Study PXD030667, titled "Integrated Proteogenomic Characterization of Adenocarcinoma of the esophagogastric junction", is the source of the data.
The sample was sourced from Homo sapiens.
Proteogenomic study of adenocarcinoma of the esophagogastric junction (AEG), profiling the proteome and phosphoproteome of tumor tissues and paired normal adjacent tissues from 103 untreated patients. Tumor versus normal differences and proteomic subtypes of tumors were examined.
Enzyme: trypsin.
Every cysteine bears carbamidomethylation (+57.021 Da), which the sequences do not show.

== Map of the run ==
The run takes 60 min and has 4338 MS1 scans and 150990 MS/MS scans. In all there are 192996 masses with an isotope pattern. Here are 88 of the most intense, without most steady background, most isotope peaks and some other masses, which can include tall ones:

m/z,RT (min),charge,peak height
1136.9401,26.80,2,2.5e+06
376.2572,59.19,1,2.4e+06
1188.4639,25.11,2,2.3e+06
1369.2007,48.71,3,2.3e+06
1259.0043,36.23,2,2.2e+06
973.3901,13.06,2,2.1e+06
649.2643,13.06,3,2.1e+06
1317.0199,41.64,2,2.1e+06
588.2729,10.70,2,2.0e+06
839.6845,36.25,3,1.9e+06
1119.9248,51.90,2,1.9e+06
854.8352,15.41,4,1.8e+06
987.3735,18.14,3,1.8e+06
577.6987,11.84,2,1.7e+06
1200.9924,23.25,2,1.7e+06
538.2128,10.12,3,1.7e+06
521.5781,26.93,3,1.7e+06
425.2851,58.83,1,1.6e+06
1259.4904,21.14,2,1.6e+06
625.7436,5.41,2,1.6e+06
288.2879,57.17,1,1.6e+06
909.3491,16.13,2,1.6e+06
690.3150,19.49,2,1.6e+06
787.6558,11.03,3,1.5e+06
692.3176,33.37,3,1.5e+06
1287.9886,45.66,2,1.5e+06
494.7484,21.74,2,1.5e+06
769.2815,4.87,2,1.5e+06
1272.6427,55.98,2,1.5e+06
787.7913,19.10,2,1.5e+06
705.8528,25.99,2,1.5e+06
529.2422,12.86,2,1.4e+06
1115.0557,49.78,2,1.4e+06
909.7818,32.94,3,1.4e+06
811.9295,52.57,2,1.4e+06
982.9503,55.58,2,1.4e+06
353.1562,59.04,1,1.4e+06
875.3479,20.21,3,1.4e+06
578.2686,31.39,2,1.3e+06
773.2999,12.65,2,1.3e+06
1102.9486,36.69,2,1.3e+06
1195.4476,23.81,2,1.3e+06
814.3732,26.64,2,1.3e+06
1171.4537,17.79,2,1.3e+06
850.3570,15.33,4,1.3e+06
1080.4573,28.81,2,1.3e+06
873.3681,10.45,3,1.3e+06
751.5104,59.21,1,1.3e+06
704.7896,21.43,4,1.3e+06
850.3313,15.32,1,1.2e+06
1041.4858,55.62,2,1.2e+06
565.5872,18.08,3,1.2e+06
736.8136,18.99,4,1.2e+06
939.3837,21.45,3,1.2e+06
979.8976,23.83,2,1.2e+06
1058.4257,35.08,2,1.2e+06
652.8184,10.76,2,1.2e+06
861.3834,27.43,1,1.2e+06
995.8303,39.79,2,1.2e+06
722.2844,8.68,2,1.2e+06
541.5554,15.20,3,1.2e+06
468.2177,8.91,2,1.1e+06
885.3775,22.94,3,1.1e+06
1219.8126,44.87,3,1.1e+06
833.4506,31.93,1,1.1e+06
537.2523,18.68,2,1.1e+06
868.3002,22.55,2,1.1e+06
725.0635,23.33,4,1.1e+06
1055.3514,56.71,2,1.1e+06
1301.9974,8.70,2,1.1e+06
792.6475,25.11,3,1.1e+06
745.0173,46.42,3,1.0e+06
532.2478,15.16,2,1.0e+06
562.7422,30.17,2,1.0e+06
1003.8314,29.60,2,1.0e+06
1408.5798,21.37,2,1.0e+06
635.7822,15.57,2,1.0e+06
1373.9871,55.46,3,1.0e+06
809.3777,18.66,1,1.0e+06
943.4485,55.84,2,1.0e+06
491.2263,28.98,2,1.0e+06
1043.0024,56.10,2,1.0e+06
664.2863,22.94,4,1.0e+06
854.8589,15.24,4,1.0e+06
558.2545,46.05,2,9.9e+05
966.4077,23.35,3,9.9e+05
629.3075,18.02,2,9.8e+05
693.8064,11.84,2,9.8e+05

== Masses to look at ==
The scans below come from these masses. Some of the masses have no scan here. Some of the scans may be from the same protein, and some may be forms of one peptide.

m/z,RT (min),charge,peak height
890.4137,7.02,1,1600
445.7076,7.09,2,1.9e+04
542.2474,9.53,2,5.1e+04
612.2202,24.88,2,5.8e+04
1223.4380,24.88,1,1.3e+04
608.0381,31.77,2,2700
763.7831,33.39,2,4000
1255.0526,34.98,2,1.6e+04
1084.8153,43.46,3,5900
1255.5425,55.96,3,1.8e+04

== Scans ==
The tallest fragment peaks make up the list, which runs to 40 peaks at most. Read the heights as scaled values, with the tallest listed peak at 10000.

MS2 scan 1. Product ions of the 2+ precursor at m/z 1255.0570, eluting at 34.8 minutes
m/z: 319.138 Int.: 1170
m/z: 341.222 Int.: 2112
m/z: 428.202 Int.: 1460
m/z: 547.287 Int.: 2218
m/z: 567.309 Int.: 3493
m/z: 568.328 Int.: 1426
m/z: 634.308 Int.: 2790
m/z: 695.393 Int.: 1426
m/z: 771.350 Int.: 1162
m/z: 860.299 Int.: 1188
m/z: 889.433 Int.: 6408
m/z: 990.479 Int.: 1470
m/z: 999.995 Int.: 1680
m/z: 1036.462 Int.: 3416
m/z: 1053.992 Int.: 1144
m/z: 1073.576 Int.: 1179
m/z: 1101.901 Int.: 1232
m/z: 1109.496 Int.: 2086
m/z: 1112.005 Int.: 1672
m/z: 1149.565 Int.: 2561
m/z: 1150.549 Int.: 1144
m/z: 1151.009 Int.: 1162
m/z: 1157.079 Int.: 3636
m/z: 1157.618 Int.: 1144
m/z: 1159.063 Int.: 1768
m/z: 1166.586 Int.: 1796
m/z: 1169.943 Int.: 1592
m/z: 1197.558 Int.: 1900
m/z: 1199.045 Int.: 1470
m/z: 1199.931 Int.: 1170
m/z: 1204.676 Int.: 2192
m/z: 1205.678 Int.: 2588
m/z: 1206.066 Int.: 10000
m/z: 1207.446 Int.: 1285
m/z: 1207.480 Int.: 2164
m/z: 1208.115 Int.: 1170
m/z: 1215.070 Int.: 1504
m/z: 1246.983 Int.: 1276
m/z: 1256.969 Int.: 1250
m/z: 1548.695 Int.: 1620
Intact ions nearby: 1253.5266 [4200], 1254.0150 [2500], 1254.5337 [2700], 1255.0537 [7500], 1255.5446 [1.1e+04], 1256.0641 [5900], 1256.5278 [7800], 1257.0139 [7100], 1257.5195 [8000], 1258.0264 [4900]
Peptide candidates:
  AASS[Phospho]DQLRDNS[Phospho]PPPAFKPEPPK (confidence 30%)
  AAS[Phospho]SDQLRDNS[Phospho]PPPAFKPEPPK (confidence 25%)
Peak annotations for the first candidate: p-H3PO4(2+) = 1206.066, y_5 = 567.309, y_11 M+1 = 1205.678, y_11 = 1204.676, b_11-H3PO4 = 1207.480, y_3 = 341.222, y_17-H2O(2+) = 990.479

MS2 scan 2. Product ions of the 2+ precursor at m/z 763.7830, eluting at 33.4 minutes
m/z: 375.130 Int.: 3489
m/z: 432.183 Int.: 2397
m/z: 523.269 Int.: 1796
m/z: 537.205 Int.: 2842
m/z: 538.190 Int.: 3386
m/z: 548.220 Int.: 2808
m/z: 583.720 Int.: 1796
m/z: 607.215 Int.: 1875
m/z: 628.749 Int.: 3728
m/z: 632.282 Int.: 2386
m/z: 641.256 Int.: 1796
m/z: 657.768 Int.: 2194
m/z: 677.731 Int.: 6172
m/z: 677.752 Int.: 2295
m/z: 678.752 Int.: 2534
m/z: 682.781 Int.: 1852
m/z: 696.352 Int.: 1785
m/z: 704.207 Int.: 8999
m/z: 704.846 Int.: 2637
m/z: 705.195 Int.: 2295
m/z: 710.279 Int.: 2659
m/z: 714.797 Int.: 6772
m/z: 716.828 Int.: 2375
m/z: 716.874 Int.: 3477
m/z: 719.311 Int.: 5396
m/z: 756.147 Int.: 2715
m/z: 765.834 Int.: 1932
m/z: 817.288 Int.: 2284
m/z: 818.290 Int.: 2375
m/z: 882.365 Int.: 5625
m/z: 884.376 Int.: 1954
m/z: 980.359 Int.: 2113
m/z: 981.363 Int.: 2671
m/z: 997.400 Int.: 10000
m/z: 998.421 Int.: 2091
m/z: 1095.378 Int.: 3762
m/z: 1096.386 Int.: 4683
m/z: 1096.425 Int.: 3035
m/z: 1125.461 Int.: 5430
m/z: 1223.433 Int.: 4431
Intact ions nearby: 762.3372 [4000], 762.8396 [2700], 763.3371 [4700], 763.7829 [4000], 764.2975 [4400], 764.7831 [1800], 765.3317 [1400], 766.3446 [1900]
Peptide candidates:
  TAMGADYLS[Phospho]CDSR (confidence 85%)
  TAMGADYLSCDS[Phospho]R (confidence 15%)
Peak annotations for the first candidate: y_8-H3PO4 = 997.400, y_5 = 704.207, p-H3PO4(2+) = 714.797, y_7-H3PO4 = 882.365, y_10-H3PO4 = 1125.461, y_6-H3PO4 = 719.311, y_8 M+1 = 1096.386, y_10 = 1223.433, y_8 = 1095.378, y_11-H3PO4(2+) = 628.749, internal MGAD = 375.130, y_4 = 537.205, b_7 = 710.279, b_5 = 432.183, y_6 M+1 = 818.290, y_11(2+) = 677.752, y_6 = 817.288, y_7 = 980.359, y_9(2+) = 583.720

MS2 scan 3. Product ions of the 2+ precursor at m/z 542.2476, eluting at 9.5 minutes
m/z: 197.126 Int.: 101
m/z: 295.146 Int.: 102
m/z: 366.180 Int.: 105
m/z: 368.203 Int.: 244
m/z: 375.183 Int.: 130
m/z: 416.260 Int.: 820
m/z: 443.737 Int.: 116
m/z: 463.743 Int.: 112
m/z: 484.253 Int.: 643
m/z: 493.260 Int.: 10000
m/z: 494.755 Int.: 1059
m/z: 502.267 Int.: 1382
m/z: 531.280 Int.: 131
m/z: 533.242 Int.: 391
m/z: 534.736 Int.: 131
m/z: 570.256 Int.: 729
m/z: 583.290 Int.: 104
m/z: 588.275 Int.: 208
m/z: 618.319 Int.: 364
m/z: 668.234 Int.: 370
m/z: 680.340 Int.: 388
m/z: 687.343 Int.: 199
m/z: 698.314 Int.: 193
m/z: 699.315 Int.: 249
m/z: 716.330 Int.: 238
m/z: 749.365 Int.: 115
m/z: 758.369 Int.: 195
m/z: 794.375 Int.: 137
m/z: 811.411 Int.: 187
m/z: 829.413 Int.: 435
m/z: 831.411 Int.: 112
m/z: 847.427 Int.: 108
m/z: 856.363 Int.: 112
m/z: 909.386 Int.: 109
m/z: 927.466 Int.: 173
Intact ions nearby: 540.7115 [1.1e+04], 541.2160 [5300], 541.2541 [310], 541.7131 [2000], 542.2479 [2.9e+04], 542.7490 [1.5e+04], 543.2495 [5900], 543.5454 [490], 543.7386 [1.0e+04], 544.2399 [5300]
Peptide candidates:
  RAAS[Phospho]SDQLR (confidence 95%)
Peak annotations: p-H3PO4(2+) = 493.260, y_3 = 416.260, b_6-H3PO4 = 570.256, y_8-H3PO4 = 829.413, p-H2O(2+) = 533.242, b_6 = 668.234, y_5 = 618.319, b_4-H3PO4 = 368.203, y_6-H3PO4 = 687.343, y_7-H3PO4 = 758.369, b_7-H3PO4 = 698.314, b_8-H3PO4 = 811.411, y_4 = 531.280, y_7 = 856.363, b_8 = 909.386

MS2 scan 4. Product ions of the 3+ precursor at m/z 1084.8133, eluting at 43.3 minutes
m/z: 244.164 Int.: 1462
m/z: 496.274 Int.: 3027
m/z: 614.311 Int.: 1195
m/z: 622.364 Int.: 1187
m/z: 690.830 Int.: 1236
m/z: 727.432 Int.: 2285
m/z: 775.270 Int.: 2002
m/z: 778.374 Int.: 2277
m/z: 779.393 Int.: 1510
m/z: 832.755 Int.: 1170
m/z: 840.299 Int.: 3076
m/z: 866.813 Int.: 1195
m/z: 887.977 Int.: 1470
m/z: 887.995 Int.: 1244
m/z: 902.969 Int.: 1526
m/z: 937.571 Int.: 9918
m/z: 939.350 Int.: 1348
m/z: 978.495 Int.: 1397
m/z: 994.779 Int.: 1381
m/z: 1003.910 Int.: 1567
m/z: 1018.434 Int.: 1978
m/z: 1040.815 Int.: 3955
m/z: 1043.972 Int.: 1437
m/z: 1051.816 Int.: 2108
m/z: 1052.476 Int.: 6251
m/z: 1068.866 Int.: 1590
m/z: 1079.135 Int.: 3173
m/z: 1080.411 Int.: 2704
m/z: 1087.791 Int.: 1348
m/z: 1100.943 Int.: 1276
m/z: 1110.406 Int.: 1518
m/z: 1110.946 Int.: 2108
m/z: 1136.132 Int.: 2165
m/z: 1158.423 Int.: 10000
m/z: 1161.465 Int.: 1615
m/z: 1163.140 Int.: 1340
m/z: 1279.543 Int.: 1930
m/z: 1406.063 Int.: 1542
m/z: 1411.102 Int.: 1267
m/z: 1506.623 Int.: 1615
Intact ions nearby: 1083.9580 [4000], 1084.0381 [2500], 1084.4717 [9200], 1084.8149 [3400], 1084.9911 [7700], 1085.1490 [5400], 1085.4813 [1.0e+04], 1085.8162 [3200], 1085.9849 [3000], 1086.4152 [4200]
Peptide candidates:
  SILKPSTPIPPQEGEEVGES[Phospho]S[Phospho]EEQDNAPK (confidence 60%)
Peak annotations: y_20(2+) = 1158.423, b_9 = 937.571, p-NH3(3+) = 1079.135, internal PSTPI = 496.274, b_7 = 727.432, y_13(2+) = 775.270, y_25(2+) = 1406.063, y_2 = 244.164

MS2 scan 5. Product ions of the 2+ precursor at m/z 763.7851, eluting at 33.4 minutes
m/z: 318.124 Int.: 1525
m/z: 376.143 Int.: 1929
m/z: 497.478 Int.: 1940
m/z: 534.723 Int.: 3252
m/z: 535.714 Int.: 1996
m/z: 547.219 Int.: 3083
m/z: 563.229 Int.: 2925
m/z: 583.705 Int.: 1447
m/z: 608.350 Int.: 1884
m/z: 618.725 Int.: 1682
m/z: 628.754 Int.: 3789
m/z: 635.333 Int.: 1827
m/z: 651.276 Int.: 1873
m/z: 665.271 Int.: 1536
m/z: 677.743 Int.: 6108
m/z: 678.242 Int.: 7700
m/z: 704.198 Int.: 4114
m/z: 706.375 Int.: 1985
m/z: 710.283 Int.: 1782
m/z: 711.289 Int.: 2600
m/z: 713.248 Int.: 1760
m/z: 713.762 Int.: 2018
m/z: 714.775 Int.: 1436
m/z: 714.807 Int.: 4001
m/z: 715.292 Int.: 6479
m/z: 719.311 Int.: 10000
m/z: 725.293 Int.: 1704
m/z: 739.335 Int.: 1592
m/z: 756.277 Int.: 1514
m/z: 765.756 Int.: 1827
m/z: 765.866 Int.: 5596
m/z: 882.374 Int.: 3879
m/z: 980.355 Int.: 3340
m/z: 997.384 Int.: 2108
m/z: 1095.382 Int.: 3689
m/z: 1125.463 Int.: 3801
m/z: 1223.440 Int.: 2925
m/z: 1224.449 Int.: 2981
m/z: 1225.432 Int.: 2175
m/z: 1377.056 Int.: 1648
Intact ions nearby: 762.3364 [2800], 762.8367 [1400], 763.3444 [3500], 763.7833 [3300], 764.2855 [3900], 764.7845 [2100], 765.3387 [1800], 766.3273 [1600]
Same precursor as scan 2 and at about the same time. The peaks in common include scan 2's b_7, y_7, y_8, y_10 and y_11(2+).
Peptide candidates:
  TAMGADYLS[Phospho]CDSR (confidence 55%)
  TAMGADYLSCDS[Phospho]R (confidence 45%)
Peak annotations for the first candidate: y_6-H3PO4 = 719.311, y_11(2+) M+1 = 678.242, y_11(2+) = 677.743, y_7-H3PO4 = 882.374, y_10-H3PO4 = 1125.463, y_11-H3PO4(2+) = 628.754, y_8 = 1095.382, y_7 = 980.355, y_9-H3PO4(2+) = 534.723, b_6 = 547.219, y_10 M+1 = 1224.449, y_10 = 1223.440, b_7 = 710.283

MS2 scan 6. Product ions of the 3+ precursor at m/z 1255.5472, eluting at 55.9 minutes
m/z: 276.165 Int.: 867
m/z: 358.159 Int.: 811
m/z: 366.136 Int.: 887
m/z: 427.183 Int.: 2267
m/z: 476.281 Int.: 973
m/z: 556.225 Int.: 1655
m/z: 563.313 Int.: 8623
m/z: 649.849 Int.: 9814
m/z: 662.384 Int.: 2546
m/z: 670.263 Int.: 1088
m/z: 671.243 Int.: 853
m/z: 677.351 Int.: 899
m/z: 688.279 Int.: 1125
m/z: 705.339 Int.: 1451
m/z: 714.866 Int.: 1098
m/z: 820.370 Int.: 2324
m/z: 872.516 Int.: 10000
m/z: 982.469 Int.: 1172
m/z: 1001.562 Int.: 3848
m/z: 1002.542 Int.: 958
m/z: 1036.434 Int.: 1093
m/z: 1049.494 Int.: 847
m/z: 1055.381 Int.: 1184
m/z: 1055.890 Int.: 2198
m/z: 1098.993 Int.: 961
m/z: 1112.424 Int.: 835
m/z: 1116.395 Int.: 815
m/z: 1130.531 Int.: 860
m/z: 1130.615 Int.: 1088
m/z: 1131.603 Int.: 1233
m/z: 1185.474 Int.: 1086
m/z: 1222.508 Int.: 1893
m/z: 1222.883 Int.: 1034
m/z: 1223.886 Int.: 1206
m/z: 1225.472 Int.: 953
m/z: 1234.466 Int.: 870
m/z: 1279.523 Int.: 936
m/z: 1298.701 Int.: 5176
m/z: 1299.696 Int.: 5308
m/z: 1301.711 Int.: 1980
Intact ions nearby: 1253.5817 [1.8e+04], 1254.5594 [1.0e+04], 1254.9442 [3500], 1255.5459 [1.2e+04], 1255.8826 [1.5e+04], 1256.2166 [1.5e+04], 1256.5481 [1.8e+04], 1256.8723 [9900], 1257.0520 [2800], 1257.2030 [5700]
Peptide candidates:
  LISDFEDTDGEGGAYT[Phospho]DNELDEPAEEPLVSSITR (confidence 70%)
  LISDFEDTDGEGGAY[Phospho]TDNELDEPAEEPLVSSITR (confidence 15%)
Peak annotations for the first candidate: y_8 = 872.516, y_12(2+) = 649.849, y_5 = 563.313, y_12 M+1 = 1299.696, y_12 = 1298.701, y_9 = 1001.562, y_6 = 662.384, b_7 = 820.370, internal EPAE = 427.183, b_11 = 1222.508, b_6 = 705.339, b_9 = 1036.434, y_10 = 1130.615, p-H3PO4(3+) = 1222.883, y_4 = 476.281, b_12 = 1279.523, a_6 = 677.351, y_2 = 276.165, y_20-H3PO4(2+) = 1130.531, internal ELD = 358.159

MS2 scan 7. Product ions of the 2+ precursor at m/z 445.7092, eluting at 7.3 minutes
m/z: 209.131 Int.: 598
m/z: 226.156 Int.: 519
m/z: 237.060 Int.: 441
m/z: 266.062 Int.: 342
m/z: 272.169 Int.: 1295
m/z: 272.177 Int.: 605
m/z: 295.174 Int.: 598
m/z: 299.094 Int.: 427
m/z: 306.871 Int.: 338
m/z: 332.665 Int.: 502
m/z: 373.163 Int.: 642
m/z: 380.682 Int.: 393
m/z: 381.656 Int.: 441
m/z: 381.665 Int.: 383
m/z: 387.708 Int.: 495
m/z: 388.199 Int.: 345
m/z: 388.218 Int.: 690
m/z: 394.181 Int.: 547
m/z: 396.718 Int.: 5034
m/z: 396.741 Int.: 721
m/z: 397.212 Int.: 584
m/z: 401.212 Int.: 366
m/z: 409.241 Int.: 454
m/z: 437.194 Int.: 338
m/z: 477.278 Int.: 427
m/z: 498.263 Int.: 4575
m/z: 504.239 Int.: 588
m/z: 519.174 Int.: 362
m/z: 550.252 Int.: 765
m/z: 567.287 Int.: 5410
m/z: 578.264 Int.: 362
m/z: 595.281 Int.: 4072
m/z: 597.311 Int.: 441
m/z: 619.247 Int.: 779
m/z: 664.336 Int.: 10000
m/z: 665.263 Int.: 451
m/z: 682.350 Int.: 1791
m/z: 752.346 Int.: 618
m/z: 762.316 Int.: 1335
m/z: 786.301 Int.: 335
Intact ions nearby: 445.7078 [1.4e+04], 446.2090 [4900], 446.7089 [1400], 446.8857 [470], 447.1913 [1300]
Peptide candidates:
  KPS[Phospho]PEPR (confidence 98%)
Peak annotations: y_6-H3PO4 = 664.336, y_5-H3PO4 = 567.287, p-H3PO4(2+) = 396.718, y_4 = 498.263, y_6 = 762.316, y_2 = 272.169, b_5 = 619.247, b_2-NH3 = 209.131, b_3-H3PO4 = 295.174, b_2 = 226.156, y_5 = 665.263, y_6(2+) = 381.665, y_3 = 401.212, p-NH3(2+) = 437.194

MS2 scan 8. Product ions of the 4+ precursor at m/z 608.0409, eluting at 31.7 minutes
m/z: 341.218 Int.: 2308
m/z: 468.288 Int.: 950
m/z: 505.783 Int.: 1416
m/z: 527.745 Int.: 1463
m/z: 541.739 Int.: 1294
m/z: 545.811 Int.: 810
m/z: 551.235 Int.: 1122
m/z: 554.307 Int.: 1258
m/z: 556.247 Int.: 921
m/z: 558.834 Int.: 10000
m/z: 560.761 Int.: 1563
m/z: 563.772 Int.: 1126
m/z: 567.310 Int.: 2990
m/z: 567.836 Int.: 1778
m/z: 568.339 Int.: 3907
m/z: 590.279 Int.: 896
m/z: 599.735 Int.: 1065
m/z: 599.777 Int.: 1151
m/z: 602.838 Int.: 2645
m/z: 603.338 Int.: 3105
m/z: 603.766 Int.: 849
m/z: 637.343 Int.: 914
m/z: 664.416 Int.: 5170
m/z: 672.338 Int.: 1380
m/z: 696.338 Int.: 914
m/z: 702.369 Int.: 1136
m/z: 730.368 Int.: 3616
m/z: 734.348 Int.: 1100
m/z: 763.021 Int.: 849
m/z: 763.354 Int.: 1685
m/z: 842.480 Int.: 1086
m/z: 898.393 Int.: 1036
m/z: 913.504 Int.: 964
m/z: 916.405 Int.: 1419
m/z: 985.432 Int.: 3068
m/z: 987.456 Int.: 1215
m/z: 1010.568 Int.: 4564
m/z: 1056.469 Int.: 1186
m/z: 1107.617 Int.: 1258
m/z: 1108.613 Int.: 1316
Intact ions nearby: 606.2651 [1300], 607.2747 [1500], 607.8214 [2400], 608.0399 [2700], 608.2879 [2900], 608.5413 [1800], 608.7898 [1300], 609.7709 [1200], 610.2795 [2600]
Peptide candidates:
  AASSDQLRDNS[Phospho]PPPAFKPEPPK (confidence 80%)
  AASS[Phospho]DQLRDNSPPPAFKPEPPK (confidence 5%)
Peak annotations for the first candidate: y_9 = 1010.568, y_11(2+) M+1 = 603.338, y_5 = 567.310, y_11(2+) = 602.838, y_3 = 341.218, y_20(3+) M+1 = 763.354, y_9(2+) = 505.783, y_10 M+1 = 1108.613, y_10(2+) = 554.307, y_10 = 1107.617, y_13-H2O(2+) = 734.348, y_7 = 842.480, y_8 = 913.504, y_12-H3PO4(2+) = 637.343, y_21(4+) = 590.279, y_20(3+) = 763.021

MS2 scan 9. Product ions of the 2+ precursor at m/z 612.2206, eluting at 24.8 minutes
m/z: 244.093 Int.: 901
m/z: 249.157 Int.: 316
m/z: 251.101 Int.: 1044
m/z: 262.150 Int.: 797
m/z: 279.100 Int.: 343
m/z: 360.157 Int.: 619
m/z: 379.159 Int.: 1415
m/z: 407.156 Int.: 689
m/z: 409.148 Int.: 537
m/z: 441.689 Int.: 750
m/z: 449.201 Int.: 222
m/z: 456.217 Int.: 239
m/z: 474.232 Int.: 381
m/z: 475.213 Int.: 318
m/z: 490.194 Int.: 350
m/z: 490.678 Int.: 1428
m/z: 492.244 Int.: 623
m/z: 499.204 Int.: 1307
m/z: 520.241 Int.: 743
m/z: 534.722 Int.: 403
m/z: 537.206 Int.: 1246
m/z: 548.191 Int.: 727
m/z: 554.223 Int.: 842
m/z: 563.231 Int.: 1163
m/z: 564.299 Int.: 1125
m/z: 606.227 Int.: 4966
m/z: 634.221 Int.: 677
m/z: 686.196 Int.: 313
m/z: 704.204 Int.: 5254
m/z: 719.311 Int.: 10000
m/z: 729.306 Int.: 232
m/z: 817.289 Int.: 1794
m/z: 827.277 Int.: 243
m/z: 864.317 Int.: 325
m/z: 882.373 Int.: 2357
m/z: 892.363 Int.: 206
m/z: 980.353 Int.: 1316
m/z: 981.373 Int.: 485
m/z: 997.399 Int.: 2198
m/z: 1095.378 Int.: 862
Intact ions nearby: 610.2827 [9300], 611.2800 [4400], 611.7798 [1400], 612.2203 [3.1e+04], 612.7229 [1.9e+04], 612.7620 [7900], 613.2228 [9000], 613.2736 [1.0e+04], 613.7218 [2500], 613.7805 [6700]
Compared with scan 2, this peptide measures about 303.12 Da lighter. The peaks in common include scan 2's y_4, y_5, y_6, y_7 and y_8. Shifted by that mass: that scan's b_7 to 407.156 (b_4 here).
Peptide candidates:
  GADYLS[Phospho]CDSR (confidence 99%)
Peak annotations: y_6-H3PO4 = 719.311, y_5 = 704.204, y_5-H3PO4 = 606.227, y_7-H3PO4 = 882.373, y_8-H3PO4 = 997.399, y_6 = 817.289, y_7(2+) = 490.678, a_4 = 379.159, y_7 = 980.353, y_8-H3PO4(2+) = 499.204, y_4 = 537.206, p-H3PO4(2+) = 563.231, b_3 = 244.093, y_8 = 1095.378, y_2 = 262.150, y_7-H3PO4(2+) = 441.689, b_5 = 520.241, y_8(2+) = 548.191, b_4 = 407.156, a_5 = 492.244, y_6(2+) = 409.148, y_9-H3PO4(2+) = 534.722, b_8-H3PO4 = 864.317, y_5-H2O = 686.196

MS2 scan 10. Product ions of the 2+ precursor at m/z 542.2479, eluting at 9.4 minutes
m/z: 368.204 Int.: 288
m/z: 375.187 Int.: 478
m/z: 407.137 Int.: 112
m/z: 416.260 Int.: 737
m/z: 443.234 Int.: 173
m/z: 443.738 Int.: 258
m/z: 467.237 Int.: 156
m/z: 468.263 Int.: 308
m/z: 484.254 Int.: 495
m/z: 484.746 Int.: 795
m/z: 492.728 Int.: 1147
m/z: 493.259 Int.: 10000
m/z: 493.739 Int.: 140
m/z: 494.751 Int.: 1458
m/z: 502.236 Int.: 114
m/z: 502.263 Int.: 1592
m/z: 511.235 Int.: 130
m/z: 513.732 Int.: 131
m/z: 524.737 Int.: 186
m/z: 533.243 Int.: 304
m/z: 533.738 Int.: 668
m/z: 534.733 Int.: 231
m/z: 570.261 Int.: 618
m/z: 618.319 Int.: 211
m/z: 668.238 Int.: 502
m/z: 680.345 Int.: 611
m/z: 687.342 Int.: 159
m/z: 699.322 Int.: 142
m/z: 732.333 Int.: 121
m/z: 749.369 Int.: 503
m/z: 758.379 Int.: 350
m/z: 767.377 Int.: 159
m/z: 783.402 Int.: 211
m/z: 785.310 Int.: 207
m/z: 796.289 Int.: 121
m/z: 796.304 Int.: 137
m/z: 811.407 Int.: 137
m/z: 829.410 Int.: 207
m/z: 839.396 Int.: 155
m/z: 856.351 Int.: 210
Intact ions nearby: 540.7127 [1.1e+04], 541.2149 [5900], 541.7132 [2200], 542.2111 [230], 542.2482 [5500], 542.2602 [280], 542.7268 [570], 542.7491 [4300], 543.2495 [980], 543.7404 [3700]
Same precursor as scan 3 and at about the same time. Shared peaks include scan 3's b_6, y_3, y_5 and y_7.
Peptide candidates:
  RAAS[Phospho]SDQLR (confidence 95%)
Peak annotations: p-H3PO4(2+) = 493.259, y_3 = 416.260, p-NH3(2+) = 533.738, b_6-H3PO4 = 570.261, b_6 = 668.238, y_7-H3PO4 = 758.379, p-H2O(2+) = 533.243, b_4-H3PO4 = 368.204, y_5 = 618.319, y_7 = 856.351, y_8-H3PO4 = 829.410, y_6 = 785.310, y_6-H3PO4 = 687.342, b_8-H3PO4 = 811.407

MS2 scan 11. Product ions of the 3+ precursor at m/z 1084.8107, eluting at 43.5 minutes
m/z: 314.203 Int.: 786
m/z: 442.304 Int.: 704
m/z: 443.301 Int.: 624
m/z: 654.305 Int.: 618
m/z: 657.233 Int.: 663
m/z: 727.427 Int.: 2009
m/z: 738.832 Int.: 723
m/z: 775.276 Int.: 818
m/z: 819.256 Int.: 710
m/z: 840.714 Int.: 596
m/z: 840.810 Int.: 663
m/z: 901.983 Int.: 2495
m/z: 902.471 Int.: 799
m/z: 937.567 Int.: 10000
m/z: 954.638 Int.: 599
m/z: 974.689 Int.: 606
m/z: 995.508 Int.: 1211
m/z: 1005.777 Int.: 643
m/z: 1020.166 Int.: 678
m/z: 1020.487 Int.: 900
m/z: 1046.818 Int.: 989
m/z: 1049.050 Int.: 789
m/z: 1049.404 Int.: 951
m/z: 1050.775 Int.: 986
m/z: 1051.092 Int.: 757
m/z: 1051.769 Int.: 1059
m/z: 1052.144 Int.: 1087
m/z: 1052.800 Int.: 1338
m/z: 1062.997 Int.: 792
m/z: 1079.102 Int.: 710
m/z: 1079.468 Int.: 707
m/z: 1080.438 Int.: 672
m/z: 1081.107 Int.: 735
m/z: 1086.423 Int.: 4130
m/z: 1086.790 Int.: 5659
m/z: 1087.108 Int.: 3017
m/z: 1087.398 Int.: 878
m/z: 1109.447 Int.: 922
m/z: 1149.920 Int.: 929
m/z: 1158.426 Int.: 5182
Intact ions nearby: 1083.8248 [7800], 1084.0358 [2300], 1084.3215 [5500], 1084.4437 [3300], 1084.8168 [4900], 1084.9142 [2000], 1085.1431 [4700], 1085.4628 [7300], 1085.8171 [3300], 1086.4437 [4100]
Peptide candidates:
  SILKPSTPIPPQEGEEVGES[Phospho]S[Phospho]EEQDNAPK (confidence 60%)
Peak annotations: b_9 = 937.567, y_20(2+) = 1158.426, b_17(2+) = 901.983, b_7 = 727.427, p-H3PO4(3+) = 1052.144, y_20-NH3(2+) = 1149.920, y_20-H3PO4(2+) = 1109.447, y_13(2+) = 775.276, b_3 = 314.203, b_4 = 442.304, y_6-H2O = 654.305

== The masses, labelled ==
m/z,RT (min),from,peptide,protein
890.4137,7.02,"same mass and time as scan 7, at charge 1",KPS[Phospho]PEPR,TJP2
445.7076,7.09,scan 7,KPS[Phospho]PEPR,TJP2
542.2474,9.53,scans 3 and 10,RAAS[Phospho]SDQLR,TJP2
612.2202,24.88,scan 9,GADYLS[Phospho]CDSR,TJP2
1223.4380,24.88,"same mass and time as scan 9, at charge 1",GADYLS[Phospho]CDSR,TJP2
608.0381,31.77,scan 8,AASSDQLRDNS[Phospho]PPPAFKPEPPK (site uncertain),TJP2
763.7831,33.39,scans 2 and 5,TAMGADYLS[Phospho]CDSR (site uncertain),TJP2
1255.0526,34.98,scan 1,AASS[Phospho]DQLRDNS[Phospho]PPPAFKPEPPK (only a guess),"TJP2, if the peptide is right"
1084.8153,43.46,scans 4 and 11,SILKPSTPIPPQEGEEVGES[Phospho]S[Phospho]EEQDNAPK (uncertain),"TJP2, if the peptide is right"
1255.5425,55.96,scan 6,LISDFEDTDGEGGAYT[Phospho]DNELDEPAEEPLVSSITR (site uncertain),TJP2

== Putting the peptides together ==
- Scans 2, 3, 5, 6, 7, 8, 9 and 10: 6 peptides of Tight junction protein 2 (TJP2, Q9UDY2). These scans cover residues 905-951, 964-970 and 975-997 of its 1190 residues. Scans 1, 4 and 11 may belong here too.